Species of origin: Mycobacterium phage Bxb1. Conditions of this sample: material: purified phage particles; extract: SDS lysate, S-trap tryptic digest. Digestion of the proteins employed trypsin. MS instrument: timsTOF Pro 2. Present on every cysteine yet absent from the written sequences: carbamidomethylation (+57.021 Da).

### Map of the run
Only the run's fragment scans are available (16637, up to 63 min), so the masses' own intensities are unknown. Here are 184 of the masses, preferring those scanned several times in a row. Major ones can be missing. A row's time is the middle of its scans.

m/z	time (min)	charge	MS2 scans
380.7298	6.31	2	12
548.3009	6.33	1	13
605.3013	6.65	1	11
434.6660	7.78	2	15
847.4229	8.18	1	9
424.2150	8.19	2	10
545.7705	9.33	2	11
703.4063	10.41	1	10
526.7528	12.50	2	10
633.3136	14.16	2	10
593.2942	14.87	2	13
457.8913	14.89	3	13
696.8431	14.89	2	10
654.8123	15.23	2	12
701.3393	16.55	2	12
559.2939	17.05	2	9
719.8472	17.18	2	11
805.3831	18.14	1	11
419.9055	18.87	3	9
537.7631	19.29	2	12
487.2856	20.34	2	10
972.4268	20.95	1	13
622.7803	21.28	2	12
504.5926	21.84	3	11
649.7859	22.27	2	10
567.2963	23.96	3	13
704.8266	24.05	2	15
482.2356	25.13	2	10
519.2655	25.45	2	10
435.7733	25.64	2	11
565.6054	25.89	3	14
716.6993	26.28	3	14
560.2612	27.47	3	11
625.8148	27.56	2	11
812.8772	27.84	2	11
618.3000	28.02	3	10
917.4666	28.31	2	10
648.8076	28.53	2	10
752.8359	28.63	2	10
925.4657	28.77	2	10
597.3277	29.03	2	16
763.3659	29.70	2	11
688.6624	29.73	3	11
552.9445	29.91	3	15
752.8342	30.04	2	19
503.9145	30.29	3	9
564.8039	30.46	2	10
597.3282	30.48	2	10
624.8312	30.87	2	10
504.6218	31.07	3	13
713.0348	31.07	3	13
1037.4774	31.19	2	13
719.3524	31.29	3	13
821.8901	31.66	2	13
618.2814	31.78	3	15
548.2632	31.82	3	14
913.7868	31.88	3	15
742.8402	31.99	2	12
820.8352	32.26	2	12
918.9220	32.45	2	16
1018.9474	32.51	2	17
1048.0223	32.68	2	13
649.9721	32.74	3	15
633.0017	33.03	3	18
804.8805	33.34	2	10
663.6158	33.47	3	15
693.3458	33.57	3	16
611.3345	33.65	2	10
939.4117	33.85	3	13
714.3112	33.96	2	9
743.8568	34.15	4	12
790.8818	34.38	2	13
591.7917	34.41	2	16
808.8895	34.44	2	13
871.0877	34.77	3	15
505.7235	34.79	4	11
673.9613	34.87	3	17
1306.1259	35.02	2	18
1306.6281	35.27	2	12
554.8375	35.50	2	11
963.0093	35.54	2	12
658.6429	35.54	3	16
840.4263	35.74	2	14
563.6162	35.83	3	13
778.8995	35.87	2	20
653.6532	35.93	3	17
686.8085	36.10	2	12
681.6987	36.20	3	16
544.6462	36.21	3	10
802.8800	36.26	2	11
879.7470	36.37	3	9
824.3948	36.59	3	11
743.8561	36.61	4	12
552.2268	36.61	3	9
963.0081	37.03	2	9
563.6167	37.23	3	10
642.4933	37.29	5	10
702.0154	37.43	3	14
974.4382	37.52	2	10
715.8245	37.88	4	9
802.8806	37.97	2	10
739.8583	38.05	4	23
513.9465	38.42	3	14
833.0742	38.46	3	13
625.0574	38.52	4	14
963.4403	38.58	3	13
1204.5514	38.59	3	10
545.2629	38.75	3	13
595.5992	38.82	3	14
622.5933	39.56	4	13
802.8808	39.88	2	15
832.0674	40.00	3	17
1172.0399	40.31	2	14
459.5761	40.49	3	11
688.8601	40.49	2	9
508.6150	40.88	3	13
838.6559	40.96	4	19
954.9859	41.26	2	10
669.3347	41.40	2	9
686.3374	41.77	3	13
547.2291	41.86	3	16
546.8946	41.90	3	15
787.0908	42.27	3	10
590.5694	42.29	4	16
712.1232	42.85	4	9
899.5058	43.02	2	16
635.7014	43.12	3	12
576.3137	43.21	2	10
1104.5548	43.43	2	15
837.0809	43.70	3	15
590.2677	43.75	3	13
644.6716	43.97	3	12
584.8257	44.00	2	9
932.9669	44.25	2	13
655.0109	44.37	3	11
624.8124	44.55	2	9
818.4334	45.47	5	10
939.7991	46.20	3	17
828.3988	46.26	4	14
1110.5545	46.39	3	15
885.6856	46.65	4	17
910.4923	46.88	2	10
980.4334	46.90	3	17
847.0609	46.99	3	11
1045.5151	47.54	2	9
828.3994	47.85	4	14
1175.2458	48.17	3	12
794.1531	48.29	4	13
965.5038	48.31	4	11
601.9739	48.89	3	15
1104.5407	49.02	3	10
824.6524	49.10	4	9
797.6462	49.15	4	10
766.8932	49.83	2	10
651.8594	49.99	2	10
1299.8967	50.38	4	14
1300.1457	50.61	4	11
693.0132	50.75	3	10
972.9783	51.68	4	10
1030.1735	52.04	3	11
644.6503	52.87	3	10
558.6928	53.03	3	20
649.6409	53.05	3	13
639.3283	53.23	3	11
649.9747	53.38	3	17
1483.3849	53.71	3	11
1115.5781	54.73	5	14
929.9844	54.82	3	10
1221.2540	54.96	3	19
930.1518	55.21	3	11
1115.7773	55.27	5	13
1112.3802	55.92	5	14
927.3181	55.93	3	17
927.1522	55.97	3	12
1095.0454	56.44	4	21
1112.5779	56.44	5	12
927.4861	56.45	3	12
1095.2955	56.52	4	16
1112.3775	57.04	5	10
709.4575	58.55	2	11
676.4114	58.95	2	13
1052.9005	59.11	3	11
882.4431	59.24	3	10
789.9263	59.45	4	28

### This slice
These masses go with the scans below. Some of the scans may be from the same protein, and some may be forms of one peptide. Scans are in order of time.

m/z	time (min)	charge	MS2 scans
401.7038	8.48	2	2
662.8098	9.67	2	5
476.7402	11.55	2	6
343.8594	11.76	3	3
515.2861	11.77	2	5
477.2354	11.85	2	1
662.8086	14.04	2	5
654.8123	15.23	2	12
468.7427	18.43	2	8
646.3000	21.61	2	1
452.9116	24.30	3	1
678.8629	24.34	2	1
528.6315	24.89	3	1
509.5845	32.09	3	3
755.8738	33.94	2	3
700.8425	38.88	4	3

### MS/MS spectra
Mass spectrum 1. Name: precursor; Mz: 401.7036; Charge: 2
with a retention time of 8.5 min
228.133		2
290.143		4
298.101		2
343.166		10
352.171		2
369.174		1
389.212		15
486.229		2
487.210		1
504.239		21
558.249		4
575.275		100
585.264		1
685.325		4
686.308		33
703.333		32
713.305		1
First choice: VQADVDR (99%)
From: Tapemeasure protein (22, Q9B099)
Peak identities:
228.133 b_2
290.143 y_2
343.166 y_6-H2O^2
352.171 y_6^2
389.212 y_3
486.229 y_4-H2O
487.210 y_4-NH3
504.239 y_4
558.249 y_5-NH3
575.275 y_5
685.325 y_6-H2O
686.308 y_6-NH3
703.333 y_6

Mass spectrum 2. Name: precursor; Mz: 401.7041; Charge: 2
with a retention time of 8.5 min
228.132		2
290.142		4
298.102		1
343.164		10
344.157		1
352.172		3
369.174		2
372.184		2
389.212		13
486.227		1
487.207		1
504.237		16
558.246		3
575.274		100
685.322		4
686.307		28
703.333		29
Same precursor as scan 1 and at about the same time. Recurring here: scan 1's b_2, y_2, y_3, y_4, y_5, y_6 and y_6^2.
First choice: VQADVDR (99%)
From: Tapemeasure protein (22, Q9B099)
Peak identities:
228.132 b_2
290.142 y_2
343.164 y_6-H2O^2
352.172 y_6^2
372.184 y_3-NH3
389.212 y_3
486.227 y_4-H2O
487.207 y_4-NH3
504.237 y_4
558.246 y_5-NH3
575.274 y_5
685.322 y_6-H2O
686.307 y_6-NH3
703.333 y_6

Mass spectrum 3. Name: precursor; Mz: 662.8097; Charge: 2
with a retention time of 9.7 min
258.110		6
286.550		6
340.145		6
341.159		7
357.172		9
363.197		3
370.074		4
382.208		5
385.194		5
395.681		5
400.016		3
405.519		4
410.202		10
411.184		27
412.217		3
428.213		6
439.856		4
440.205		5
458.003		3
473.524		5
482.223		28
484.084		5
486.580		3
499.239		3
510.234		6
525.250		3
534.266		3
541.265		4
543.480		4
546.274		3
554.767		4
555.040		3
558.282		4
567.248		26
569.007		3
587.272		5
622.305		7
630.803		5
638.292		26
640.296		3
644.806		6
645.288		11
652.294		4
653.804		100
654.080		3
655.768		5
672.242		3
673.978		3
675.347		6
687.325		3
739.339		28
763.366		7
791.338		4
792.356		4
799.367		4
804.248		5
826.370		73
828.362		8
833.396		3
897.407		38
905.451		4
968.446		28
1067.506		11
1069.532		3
First choice: QEVAASTAGM[Oxidation]STR (99%)
From: Tapemeasure protein (22, Q9B099)
Peak identities:
258.110 b_2
340.145 b_3-NH3
357.172 b_3
363.197 y_3
410.202 b_4-H2O
411.184 b_4-NH3
428.213 b_4
440.205 y_9-H2O^2
482.223 b_5-NH3
510.234 y_4
525.250 y_11-H2O^2
534.266 y_11^2
567.248 y_5
638.292 y_6
653.804 precursor-H2O^2
687.325 b_7
739.339 y_7
826.370 y_8
897.407 y_9
968.446 y_10
1067.506 y_11

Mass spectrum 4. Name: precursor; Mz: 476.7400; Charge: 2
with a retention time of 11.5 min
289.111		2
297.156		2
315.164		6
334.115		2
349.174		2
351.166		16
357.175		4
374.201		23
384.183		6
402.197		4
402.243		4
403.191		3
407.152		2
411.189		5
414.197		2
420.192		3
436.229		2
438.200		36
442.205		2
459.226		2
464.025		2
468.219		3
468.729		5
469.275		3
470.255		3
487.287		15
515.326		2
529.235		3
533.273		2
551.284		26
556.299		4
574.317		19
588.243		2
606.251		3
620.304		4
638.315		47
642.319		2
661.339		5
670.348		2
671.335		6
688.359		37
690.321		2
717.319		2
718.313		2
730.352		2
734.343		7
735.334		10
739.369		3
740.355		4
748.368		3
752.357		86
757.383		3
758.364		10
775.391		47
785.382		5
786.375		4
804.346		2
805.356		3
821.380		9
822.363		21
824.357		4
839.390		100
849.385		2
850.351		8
First choice: LSNSLSGM[Oxidation]K (99%)
From: Tapemeasure protein (22, Q9B099)
Peak identities:
289.111 internal-SNS
297.156 b_3-H2O
315.164 b_3
351.166 y_3
374.201 a_4
384.183 b_4-H2O
402.197 b_4
411.189 y_8-H2O^2
420.192 y_4-H2O
438.200 y_4
487.287 y_5-CH4SO
533.273 y_5-H2O
551.284 y_5
574.317 y_6-CH4SO
620.304 y_6-H2O
638.315 y_6
688.359 y_7-CH4SO
734.343 y_7-H2O
735.334 y_7-NH3
752.357 y_7
775.391 y_8-CH4SO
821.380 y_8-H2O
822.363 y_8-NH3
839.390 y_8

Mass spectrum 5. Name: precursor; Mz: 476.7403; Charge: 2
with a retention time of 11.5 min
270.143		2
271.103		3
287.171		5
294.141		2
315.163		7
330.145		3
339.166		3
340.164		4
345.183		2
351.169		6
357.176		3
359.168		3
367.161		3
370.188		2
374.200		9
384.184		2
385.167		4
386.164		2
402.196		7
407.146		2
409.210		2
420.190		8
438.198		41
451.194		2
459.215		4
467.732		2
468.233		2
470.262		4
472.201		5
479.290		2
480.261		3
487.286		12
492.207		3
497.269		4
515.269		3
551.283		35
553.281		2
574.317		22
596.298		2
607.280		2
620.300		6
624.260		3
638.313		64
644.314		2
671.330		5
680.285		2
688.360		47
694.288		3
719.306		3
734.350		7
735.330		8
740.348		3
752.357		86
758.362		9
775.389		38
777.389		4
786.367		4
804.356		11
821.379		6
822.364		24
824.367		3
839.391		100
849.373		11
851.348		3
Same precursor as scan 4 and at about the same time. Shared peaks include scan 4's b_3, b_4, y_3, y_4, y_5, y_6, y_7 and y_8.
First choice: LSNSLSGM[Oxidation]K (99%)
From: Tapemeasure protein (22, Q9B099)
Peak identities:
287.171 a_3
315.163 b_3
351.169 y_3
374.200 a_4
384.184 b_4-H2O
385.167 b_4-NH3
402.196 b_4
420.190 y_4-H2O
438.198 y_4
467.732 precursor-H2O^2
468.233 precursor-H2O^2+i
487.286 y_5-CH4SO
497.269 b_5-H2O
551.283 y_5
574.317 y_6-CH4SO
620.300 y_6-H2O
638.313 y_6
688.360 y_7-CH4SO
734.350 y_7-H2O
735.330 y_7-NH3
752.357 y_7
775.389 y_8-CH4SO
821.379 y_8-H2O
822.364 y_8-NH3
839.391 y_8

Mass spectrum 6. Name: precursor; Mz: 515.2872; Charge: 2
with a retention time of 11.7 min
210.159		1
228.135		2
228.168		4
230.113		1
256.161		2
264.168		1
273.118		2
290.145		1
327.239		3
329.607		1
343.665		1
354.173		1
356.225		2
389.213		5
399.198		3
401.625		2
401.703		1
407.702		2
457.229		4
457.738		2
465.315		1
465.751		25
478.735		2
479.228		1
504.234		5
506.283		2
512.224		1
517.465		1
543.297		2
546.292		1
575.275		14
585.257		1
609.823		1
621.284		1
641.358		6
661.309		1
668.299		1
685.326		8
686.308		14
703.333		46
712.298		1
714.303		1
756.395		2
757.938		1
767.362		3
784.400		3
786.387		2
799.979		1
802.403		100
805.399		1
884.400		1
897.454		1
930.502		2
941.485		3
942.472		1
Against scan 2, the neutral mass is about 227.17 Da heavier. Recurring here: that scan's y_2, y_3, y_4, y_5 and y_6. Shifted by that mass, divided by the ion's charge: scan 2's y_6^2 to 465.751 (y_8^2 here).
First choice: VKVQADVDR (99%)
From: Tapemeasure protein (22, Q9B099)
Peak identities:
210.159 b_2-H2O
228.135 internal-VQ
228.168 b_2
273.118 y_2-NH3
290.145 y_2
327.239 b_3
356.225 internal-KVQ
389.213 y_3
401.703 y_7^2
465.751 y_8^2
504.234 y_4
506.283 precursor-H2O^2
575.275 y_5
641.358 b_6
685.326 y_6-H2O
686.308 y_6-NH3
703.333 y_6
784.400 y_7-H2O
802.403 y_7
930.502 y_8

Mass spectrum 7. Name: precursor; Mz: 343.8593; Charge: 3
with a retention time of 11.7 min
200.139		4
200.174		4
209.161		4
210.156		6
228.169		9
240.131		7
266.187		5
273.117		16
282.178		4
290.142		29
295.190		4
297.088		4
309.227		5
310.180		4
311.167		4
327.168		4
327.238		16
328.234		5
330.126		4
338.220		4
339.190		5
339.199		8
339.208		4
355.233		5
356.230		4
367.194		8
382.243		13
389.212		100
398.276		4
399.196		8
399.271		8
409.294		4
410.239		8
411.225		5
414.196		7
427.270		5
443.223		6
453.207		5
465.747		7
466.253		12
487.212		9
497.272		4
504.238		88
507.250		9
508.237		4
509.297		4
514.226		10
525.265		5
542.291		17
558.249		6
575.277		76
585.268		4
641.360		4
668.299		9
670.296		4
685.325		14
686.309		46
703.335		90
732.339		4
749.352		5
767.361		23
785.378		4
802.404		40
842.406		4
The same neutral mass as scan 6, in a different charge state and at about the same time. The peaks in common include scan 6's b_6, y_2, y_3, y_4, y_5, y_6, y_7 and y_8^2.
First choice: VKVQADVDR (99%)
From: Tapemeasure protein (22, Q9B099)
Peak identities:
200.174 a_2
210.156 b_2-H2O
228.169 b_2
273.117 y_2-NH3
290.142 y_2
309.227 b_3-H2O
327.238 b_3
330.126 internal-DVD
356.230 internal-KVQ
389.212 y_3
414.196 internal-VQAD
465.747 y_8^2
487.212 y_4-NH3
504.238 y_4
558.249 y_5-NH3
575.277 y_5
641.360 b_6
685.325 y_6-H2O
686.309 y_6-NH3
703.335 y_6
785.378 y_7-NH3
802.404 y_7

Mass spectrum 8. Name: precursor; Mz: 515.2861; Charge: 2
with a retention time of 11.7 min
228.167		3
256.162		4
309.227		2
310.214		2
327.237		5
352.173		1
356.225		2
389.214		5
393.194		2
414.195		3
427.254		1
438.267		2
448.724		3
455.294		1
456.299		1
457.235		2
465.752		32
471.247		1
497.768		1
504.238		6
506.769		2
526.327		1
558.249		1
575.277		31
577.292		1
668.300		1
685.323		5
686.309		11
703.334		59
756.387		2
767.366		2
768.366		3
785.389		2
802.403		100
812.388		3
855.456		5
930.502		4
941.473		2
The same neutral mass as scan 7, in a different charge state and at about the same time. Shared peaks include that scan's b_2, b_3, y_3, y_4, y_5, y_6, y_7 and y_8^2.
First choice: VKVQADVDR (99%)
From: Tapemeasure protein (22, Q9B099)
Peak identities:
228.167 b_2
309.227 b_3-H2O
310.214 b_3-NH3
327.237 b_3
352.173 y_6^2
356.225 internal-KVQ
389.214 y_3
393.194 y_7-NH3^2
414.195 internal-VQAD
438.267 b_4-NH3
455.294 b_4
457.235 y_8-NH3^2
465.752 y_8^2
504.238 y_4
506.769 precursor-NH3^2
526.327 b_5
558.249 y_5-NH3
575.277 y_5
685.323 y_6-H2O
686.309 y_6-NH3
703.334 y_6
785.389 y_7-NH3
802.403 y_7
855.456 b_8
930.502 y_8

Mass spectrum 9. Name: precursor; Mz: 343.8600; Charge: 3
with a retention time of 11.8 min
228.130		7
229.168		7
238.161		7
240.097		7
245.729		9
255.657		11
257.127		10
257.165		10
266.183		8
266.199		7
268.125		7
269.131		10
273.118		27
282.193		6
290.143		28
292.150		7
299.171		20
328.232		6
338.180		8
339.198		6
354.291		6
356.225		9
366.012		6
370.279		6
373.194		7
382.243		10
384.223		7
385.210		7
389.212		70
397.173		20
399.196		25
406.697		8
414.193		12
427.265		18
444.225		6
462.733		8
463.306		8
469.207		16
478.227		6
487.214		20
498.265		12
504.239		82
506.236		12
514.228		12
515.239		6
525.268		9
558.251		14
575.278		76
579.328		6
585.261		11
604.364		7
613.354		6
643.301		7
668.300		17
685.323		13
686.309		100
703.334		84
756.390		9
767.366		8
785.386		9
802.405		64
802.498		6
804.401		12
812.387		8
The same neutral mass as scan 8, at another charge and at about the same time. The peaks in common include scan 8's y_3, y_4, y_5, y_6 and y_7.
First choice: VKVQADVDR (99%)
From: Tapemeasure protein (22, Q9B099)
Peak identities:
273.118 y_2-NH3
290.143 y_2
299.171 internal-VQA
338.180 precursor-NH3^3
356.225 internal-KVQ
389.212 y_3
427.265 internal-KVQA
487.214 y_4-NH3
504.239 y_4
558.251 y_5-NH3
575.278 y_5
685.323 y_6-H2O
686.309 y_6-NH3
703.334 y_6
785.386 y_7-NH3
802.405 y_7

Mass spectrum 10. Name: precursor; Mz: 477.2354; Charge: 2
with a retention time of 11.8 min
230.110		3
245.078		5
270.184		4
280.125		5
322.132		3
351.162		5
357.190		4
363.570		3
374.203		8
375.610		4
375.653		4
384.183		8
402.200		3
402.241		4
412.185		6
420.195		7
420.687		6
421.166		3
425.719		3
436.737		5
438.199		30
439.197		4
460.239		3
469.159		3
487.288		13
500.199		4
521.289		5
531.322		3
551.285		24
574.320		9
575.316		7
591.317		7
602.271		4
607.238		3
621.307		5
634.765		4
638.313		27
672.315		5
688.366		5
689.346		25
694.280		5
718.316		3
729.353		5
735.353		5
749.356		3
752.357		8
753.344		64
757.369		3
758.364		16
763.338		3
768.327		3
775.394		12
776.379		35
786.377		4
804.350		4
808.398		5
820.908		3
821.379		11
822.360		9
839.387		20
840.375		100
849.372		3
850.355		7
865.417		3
Relative to scan 5, the neutral mass is about 0.99 Da heavier. Recurring here: that scan's y_4, y_5 and y_6. Shifted by that mass: scan 5's y_7 to 753.344, y_8 to 840.375.
First choice: LSN[Deamidated]SLSGM[Oxidation]K (75%); alternatively LSNSLSGM[Oxidation]K selected as M+1 (25%)
The extra dalton could be deamidation or an isotope peak.
From: Tapemeasure protein (22, Q9B099)
Peak identities, assuming the first:
374.203 y_4-CH4SO
420.195 y_4-H2O
420.687 y_8^2
438.199 y_4
487.288 y_5-CH4SO
551.285 y_5
574.320 y_6-CH4SO
638.313 y_6
689.346 y_7-CH4SO
753.344 y_7
776.379 y_8-CH4SO
822.360 y_8-H2O
840.375 y_8

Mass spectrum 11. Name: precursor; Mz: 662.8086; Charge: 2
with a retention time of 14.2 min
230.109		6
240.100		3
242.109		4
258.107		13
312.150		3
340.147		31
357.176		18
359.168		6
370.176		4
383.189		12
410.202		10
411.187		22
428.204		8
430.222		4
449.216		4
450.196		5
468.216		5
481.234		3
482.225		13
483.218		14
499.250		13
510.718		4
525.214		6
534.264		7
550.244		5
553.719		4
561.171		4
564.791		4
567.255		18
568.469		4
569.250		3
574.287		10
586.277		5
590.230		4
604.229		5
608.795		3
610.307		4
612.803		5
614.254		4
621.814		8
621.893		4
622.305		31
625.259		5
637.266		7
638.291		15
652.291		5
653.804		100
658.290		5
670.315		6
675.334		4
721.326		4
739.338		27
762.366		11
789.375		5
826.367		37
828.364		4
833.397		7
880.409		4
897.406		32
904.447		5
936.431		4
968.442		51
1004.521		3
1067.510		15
The same precursor as scan 3, but 5 min later. The peaks in common include scan 3's y_5, y_6, y_7, y_8, y_9, y_10, y_11 and y_11^2.
First choice: QEVAASTAGM[Oxidation]STR (99%)
From: Tapemeasure protein (22, Q9B099)
Peak identities:
240.100 b_2-H2O
258.107 b_2
340.147 b_3-NH3
357.176 b_3
370.176 y_7^2
410.202 b_4-H2O
411.187 b_4-NH3
481.234 b_5-H2O
482.225 b_5-NH3
499.250 b_5
534.264 y_11^2
567.255 y_5
569.250 b_6-NH3
586.277 b_6
638.291 y_6
653.804 precursor-H2O^2
721.326 y_7-H2O
739.338 y_7
826.367 y_8
897.406 y_9
904.447 y_10-CH4SO
968.442 y_10
1067.510 y_11

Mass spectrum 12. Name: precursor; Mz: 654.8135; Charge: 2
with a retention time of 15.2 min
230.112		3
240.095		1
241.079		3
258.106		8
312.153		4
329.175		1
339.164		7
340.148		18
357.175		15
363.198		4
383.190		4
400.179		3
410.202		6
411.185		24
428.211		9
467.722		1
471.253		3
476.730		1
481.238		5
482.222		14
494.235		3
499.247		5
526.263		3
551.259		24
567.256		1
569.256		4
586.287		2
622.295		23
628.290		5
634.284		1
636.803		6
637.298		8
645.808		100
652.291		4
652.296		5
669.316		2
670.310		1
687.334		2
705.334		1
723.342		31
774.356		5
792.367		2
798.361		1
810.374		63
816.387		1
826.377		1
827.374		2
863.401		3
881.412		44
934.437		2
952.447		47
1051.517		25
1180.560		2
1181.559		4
Compared with scan 11, the neutral mass is about 15.99 Da lighter. Shared peaks include that scan's b_2, b_3, b_5 and b_6. Moved by the same mass: that scan's y_5 to 551.259, y_6 to 622.295, y_7 to 723.342, y_8 to 810.374, y_9 to 881.412.
First choice: QEVAASTAGMSTR (99%)
From: Tapemeasure protein (22, Q9B099)
Peak identities:
230.112 a_2
240.095 b_2-H2O
241.079 b_2-NH3
258.106 b_2
339.164 b_3-H2O
340.148 b_3-NH3
357.175 b_3
363.198 y_3
410.202 b_4-H2O
411.185 b_4-NH3
428.211 b_4
467.722 y_10-H2O^2
471.253 a_5
476.730 y_10^2
481.238 b_5-H2O
482.222 b_5-NH3
494.235 y_4
499.247 b_5
526.263 y_11^2
551.259 y_5
569.256 b_6-NH3
586.287 b_6
622.295 y_6
645.808 precursor-H2O^2
669.316 b_7-H2O
687.334 b_7
705.334 y_7-H2O
723.342 y_7
792.367 y_8-H2O
798.361 b_9-NH3
810.374 y_8
863.401 y_9-H2O
881.412 y_9
934.437 y_10-H2O
952.447 y_10
1051.517 y_11
1180.560 y_12

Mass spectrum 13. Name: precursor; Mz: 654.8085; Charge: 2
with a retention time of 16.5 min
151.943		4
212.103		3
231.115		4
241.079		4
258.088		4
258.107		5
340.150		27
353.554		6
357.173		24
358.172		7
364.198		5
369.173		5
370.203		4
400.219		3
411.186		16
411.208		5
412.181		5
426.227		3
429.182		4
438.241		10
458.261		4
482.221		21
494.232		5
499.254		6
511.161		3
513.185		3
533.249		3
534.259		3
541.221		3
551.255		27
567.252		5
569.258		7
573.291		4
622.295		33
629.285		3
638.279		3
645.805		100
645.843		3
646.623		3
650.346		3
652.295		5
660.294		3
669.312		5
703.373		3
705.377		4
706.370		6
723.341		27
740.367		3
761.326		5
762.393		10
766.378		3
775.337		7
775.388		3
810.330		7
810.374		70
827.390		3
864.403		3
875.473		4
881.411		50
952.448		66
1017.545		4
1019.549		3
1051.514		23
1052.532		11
The same precursor as scan 12. Recurring here: scan 12's y_4, y_5, y_6, y_7, y_8, y_9, y_10 and y_11.
First choice: QEVAASTAGMSTR (99%)
From: Tapemeasure protein (22, Q9B099)
Peak identities:
241.079 b_2-NH3
258.107 b_2
340.150 b_3-NH3
357.173 b_3
411.186 b_4-NH3
482.221 b_5-NH3
494.232 y_4
499.254 b_5
533.249 y_5-H2O
551.255 y_5
569.258 b_6-NH3
622.295 y_6
645.805 precursor-H2O^2
669.312 b_7-H2O
723.341 y_7
810.374 y_8
881.411 y_9
952.448 y_10
1051.514 y_11

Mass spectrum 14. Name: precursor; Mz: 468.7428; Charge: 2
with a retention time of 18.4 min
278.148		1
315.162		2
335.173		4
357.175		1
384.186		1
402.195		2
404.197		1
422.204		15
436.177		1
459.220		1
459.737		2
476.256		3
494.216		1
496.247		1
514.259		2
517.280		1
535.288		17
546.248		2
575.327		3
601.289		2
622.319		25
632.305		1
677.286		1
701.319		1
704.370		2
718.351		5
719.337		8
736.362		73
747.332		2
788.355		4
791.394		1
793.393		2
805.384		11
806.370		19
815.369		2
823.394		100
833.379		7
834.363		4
Against scan 4, the neutral mass is about 15.99 Da lighter. Shared peaks include scan 4's b_3 and b_4. Moved by the same mass: that scan's y_3 to 335.173, y_4 to 422.204, y_5 to 535.288, y_6 to 622.319, y_7 to 736.362.
First choice: LSNSLSGMK (99%)
From: Tapemeasure protein (22, Q9B099)
Peak identities:
278.148 y_2
315.162 b_3
335.173 y_3
384.186 b_4-H2O
402.195 b_4
404.197 y_4-H2O
422.204 y_4
459.737 precursor-H2O^2
517.280 y_5-H2O
535.288 y_5
622.319 y_6
718.351 y_7-H2O
719.337 y_7-NH3
736.362 y_7
805.384 y_8-H2O
806.370 y_8-NH3
823.394 y_8

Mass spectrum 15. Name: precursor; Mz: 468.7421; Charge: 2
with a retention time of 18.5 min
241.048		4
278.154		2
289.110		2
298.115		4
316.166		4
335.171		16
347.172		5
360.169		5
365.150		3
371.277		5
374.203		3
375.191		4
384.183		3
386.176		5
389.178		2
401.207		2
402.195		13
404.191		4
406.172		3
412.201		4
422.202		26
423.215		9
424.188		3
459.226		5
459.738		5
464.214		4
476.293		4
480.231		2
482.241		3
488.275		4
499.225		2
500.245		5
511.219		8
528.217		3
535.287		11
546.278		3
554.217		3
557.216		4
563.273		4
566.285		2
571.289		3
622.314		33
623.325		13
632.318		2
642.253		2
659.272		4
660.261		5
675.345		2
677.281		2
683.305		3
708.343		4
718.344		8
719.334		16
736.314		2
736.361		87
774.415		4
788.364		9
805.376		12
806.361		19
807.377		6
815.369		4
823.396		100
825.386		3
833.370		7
Same precursor as scan 14 and at about the same time. Recurring here: that scan's b_4, y_2, y_3, y_4, y_5, y_6, y_7 and y_8.
First choice: LSNSLSGMK (99%)
From: Tapemeasure protein (22, Q9B099)
Peak identities:
278.154 y_2
289.110 internal-SNS
335.171 y_3
360.169 y_7-NH3^2
374.203 a_4
384.183 b_4-H2O
402.195 b_4
404.191 y_4-H2O
412.201 y_8^2
422.202 y_4
459.738 precursor-H2O^2
535.287 y_5
622.314 y_6
718.344 y_7-H2O
719.334 y_7-NH3
736.361 y_7
805.376 y_8-H2O
806.361 y_8-NH3
823.396 y_8

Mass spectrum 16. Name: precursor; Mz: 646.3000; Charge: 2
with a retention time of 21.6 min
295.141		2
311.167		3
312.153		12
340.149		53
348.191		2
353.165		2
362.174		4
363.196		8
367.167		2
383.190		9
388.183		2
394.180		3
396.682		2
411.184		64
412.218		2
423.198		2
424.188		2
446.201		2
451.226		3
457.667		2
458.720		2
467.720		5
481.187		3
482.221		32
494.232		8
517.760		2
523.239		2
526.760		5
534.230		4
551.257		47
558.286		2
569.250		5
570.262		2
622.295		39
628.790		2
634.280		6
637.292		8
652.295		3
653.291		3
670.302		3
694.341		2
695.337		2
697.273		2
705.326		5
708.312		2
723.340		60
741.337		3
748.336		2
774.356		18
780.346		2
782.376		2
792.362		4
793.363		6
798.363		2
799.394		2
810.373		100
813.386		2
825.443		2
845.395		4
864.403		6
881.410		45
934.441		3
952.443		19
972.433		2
Relative to scan 13, the neutral mass is about 17.02 Da lighter. Shared peaks include that scan's y_4, y_5, y_6, y_7, y_8, y_9 and y_10. Moved by the same mass: scan 13's b_3 to 340.149.
First choice: [Gln->pyro-Glu]-QEVAASTAGMSTR (99%)
From: Tapemeasure protein (22, Q9B099)
Peak identities:
312.153 a_3
340.149 b_3
353.165 y_7-H2O^2
362.174 y_7^2
363.196 y_3
383.190 a_4
396.682 y_8-H2O^2
411.184 b_4
467.720 y_10-H2O^2
482.221 b_5
494.232 y_4
534.230 y_5-NH3
551.257 y_5
569.250 b_6
622.295 y_6
637.292 precursor-H2O^2
652.295 b_7-H2O
670.302 b_7
705.326 y_7-H2O
723.340 y_7
741.337 b_8
780.346 b_9-H2O
792.362 y_8-H2O
798.363 b_9
810.373 y_8
881.410 y_9
934.441 y_10-H2O
952.443 y_10

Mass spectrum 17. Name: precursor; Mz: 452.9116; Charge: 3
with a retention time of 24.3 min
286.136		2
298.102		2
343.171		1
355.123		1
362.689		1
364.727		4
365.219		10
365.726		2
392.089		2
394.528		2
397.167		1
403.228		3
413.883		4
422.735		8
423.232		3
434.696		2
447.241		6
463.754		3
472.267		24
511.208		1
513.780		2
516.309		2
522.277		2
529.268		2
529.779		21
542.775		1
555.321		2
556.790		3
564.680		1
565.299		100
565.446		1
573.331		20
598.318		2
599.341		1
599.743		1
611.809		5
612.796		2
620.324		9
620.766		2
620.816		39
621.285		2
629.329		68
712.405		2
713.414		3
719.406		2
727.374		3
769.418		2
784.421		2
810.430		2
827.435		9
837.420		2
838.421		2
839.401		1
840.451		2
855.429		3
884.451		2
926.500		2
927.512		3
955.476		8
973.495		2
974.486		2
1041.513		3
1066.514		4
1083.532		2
First choice: VQADVDRGLLDR (99%)
From: Tapemeasure protein (22, Q9B099)
Peak identities:
286.136 internal-ADV
365.219 y_6^2
397.167 b_4-NH3
403.228 y_3
422.735 y_7^2
463.754 y_8-NH3^2
472.267 y_8^2
516.309 y_4
529.779 y_9^2
555.321 y_5-H2O
556.790 y_10-NH3^2
565.299 y_10^2
573.331 y_5
620.324 y_11-H2O^2
620.816 y_11-NH3^2
629.329 y_11^2
712.405 y_6-NH3
827.435 y_7-NH3
926.500 y_8-NH3

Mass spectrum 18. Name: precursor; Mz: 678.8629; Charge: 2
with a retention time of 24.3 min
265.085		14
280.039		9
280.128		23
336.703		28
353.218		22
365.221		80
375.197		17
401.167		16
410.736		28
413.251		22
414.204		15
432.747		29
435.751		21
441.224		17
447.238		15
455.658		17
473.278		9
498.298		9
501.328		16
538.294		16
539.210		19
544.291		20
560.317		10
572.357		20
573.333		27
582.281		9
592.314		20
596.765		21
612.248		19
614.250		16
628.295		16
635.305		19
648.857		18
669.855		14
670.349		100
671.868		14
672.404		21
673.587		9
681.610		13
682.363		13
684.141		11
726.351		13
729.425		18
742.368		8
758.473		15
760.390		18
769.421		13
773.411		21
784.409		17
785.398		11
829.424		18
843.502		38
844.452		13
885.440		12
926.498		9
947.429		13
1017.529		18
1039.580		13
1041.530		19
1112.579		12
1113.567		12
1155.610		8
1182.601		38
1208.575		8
First choice: VQADVDRGLLDR (90%)
From: Tapemeasure protein (22, Q9B099)
Peak identities:
365.221 y_6^2
401.167 internal-ADVD
414.204 b_4
498.298 y_4-H2O
573.333 y_5
628.295 b_6
669.855 precursor-H2O^2
670.349 precursor-NH3^2
729.425 y_6
784.409 b_7
844.452 y_7
926.498 y_8-NH3
1041.530 y_9-NH3
1112.579 y_10-NH3
1182.601 b_11

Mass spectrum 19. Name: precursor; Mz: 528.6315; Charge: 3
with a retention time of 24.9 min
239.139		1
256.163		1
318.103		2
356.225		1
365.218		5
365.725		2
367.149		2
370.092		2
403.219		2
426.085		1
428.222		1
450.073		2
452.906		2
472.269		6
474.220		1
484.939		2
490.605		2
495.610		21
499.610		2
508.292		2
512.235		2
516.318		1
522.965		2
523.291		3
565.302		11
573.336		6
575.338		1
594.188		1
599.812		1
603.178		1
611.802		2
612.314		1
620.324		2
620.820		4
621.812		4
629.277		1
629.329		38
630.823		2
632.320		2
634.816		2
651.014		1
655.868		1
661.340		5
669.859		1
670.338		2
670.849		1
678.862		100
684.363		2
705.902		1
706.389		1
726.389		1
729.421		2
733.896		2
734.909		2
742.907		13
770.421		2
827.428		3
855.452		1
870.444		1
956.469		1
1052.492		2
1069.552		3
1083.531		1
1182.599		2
Relative to scan 17, the neutral mass is about 227.16 Da heavier. Shared peaks include that scan's y_4, y_5, y_6^2, y_8^2, y_10^2 and y_11^2.
First choice: VKVQADVDRGLLDR (99%)
From: Tapemeasure protein (22, Q9B099)
Peak identities:
356.225 internal-KVQ
365.218 y_6^2
428.222 internal-VDRG
472.269 y_8^2
495.610 y_13^3
516.318 y_4
522.965 precursor-NH3^3
565.302 y_10^2
573.336 y_5
620.324 y_11-H2O^2
620.820 y_11-NH3^2
629.329 y_11^2
669.859 y_12-H2O^2
678.862 y_12^2
733.896 y_13-H2O^2
742.907 y_13^2
827.428 y_7-NH3
855.452 b_8

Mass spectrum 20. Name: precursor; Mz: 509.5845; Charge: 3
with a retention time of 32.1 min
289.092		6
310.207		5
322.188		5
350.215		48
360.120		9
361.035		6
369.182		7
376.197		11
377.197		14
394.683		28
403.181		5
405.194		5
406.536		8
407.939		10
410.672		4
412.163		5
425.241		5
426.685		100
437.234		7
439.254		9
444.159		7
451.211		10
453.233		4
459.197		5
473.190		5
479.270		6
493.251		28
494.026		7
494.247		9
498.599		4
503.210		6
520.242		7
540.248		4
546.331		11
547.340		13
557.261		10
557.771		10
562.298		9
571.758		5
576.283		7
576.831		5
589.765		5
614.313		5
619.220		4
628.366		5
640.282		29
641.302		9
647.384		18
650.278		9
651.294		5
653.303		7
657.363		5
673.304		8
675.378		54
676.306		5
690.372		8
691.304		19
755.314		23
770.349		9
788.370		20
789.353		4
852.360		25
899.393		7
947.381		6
First choice: VHIPVEPDM[Oxidation]GNFR (99%)
From: Tapemeasure protein (22, Q9B099)
Peak identities:
322.188 y_2
350.215 b_3
360.120 internal-PDM[Oxidation]
394.683 y_7-CH4SO^2
426.685 y_7^2
439.254 internal-IPVE
493.251 y_4
546.331 b_5
576.283 y_5-CH4SO
640.282 y_5
647.384 a_6
657.363 b_6-H2O
675.378 b_6
755.314 y_6
852.360 y_7

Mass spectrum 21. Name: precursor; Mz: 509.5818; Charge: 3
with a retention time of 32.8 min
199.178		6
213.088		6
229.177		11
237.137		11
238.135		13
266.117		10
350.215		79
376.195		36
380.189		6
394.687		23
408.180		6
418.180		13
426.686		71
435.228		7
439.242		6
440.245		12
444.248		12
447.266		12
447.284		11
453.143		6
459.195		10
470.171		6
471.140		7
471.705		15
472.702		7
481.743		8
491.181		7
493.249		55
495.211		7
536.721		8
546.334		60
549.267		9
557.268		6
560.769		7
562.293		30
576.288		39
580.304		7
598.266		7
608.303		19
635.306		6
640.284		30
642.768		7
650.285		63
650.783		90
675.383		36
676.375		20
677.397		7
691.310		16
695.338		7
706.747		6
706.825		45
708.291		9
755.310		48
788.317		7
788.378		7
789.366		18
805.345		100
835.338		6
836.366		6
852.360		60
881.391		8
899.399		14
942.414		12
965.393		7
The same precursor as scan 20. Shared peaks include that scan's b_3, b_5, b_6, y_4, y_5, y_6, y_7 and y_7^2.
First choice: VHIPVEPDM[Oxidation]GNFR (99%)
From: Tapemeasure protein (22, Q9B099)
Peak identities:
237.137 b_2
350.215 b_3
394.687 y_7-CH4SO^2
418.180 y_7-NH3^2
426.686 y_7^2
435.228 b_8-H2O^2
447.266 b_4
493.249 y_4
546.334 b_5
576.288 y_5-CH4SO
640.284 y_5
675.383 b_6
691.310 y_6-CH4SO
755.310 y_6
835.338 y_7-NH3
852.360 y_7

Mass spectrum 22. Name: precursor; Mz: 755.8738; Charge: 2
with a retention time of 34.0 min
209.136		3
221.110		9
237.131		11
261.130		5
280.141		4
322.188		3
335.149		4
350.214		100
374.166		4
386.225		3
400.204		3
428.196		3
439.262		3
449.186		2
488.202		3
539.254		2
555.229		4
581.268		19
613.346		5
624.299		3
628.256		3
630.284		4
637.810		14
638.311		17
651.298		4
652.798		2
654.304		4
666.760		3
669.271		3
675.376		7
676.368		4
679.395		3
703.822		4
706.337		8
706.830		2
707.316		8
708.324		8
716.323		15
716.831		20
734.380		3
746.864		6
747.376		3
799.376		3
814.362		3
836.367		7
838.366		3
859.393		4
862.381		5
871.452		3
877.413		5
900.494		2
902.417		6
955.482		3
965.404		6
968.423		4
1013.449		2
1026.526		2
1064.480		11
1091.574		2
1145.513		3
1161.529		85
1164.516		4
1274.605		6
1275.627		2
Against scan 21, this peptide measures about 15.99 Da lighter. Shared peaks include that scan's b_2, b_3 and b_6. Shifted by that mass: scan 21's y_5 to 624.299, y_7 to 836.367.
First choice: VHIPVEPDMGNFR (99%)
From: Tapemeasure protein (22, Q9B099)
Peak identities:
209.136 a_2
237.131 b_2
322.188 y_2
350.214 b_3
581.268 y_10^2
624.299 y_5
637.810 y_11^2
638.311 y_11^2+i
675.376 b_6
706.337 y_12^2
746.864 precursor-H2O^2
747.376 precursor-NH3^2
836.367 y_7
965.404 y_8
1064.480 y_9
1161.529 y_10
1274.605 y_11

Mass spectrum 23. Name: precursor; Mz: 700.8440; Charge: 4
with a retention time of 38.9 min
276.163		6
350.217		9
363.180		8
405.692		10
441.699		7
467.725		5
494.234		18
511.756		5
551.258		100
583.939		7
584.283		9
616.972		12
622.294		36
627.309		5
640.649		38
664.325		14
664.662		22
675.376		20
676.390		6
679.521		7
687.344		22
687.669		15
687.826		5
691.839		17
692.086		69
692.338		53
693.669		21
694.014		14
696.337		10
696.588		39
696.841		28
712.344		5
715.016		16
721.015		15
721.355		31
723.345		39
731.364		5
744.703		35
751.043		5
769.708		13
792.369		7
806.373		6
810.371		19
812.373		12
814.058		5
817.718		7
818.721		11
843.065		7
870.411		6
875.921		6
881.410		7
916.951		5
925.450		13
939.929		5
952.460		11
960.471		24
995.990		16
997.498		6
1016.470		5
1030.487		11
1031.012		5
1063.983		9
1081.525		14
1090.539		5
Relative to scan 12, this peptide measures about 1491.73 Da heavier. Shared peaks include scan 12's y_4, y_5, y_6, y_7, y_8, y_9 and y_10.
First choice: VHIPVEPDMGNFRQEVAASTAGMSTR (90%)
From: Tapemeasure protein (22, Q9B099)
Peak identities:
276.163 y_2
350.217 b_3
405.692 y_8^2
467.725 y_10-H2O^2
494.234 y_4
551.258 y_5
583.939 b_15^3
616.972 b_16^3
622.294 y_6
640.649 b_17^3
664.325 b_18^3
664.662 b_18^3+i
675.376 b_6
696.337 precursor-H2O^4
696.588 precursor-NH3^4
696.841 precursor-NH3^4+i
723.345 y_7
769.708 b_22^3
792.369 y_8-H2O
810.371 y_8
817.718 y_23^3
881.410 y_9
952.460 y_10
960.471 b_17^2
995.990 b_18^2
1030.487 b_19-H2O^2
1081.525 b_20-NH3^2

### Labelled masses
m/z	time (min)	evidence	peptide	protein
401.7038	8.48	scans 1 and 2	VQADVDR	Tapemeasure protein (Q9B099)
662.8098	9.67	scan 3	QEVAASTAGM[Oxidation]STR	Tapemeasure protein (Q9B099)
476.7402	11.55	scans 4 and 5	LSNSLSGM[Oxidation]K	Tapemeasure protein (Q9B099)
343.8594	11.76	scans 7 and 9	VKVQADVDR	Tapemeasure protein (Q9B099)
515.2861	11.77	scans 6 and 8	VKVQADVDR	Tapemeasure protein (Q9B099)
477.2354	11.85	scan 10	LSN[Deamidated]SLSGM[Oxidation]K (uncertain)	Tapemeasure protein (Q9B099)
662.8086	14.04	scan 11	QEVAASTAGM[Oxidation]STR	Tapemeasure protein (Q9B099)
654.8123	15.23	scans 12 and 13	QEVAASTAGMSTR	Tapemeasure protein (Q9B099)
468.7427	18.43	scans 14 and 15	LSNSLSGMK	Tapemeasure protein (Q9B099)
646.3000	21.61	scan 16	[Gln->pyro-Glu]-QEVAASTAGMSTR	Tapemeasure protein (Q9B099)
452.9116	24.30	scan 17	VQADVDRGLLDR	Tapemeasure protein (Q9B099)
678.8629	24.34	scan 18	VQADVDRGLLDR	Tapemeasure protein (Q9B099)
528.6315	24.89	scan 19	VKVQADVDRGLLDR	Tapemeasure protein (Q9B099)
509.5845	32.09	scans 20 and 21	VHIPVEPDM[Oxidation]GNFR	Tapemeasure protein (Q9B099)
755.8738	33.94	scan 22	VHIPVEPDMGNFR	Tapemeasure protein (Q9B099)
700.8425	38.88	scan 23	VHIPVEPDMGNFRQEVAASTAGMSTR	Tapemeasure protein (Q9B099)

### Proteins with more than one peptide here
- Scans 1, 2, 3, 4, 5, 6, 7, 8, 9, 10, 11, 12, 13, 14, 15, 16, 17, 18, 19, 20, 21, 22 and 23: 8 peptides of Tapemeasure protein (22, Q9B099). These scans cover residues 37-85 of its 823 residues.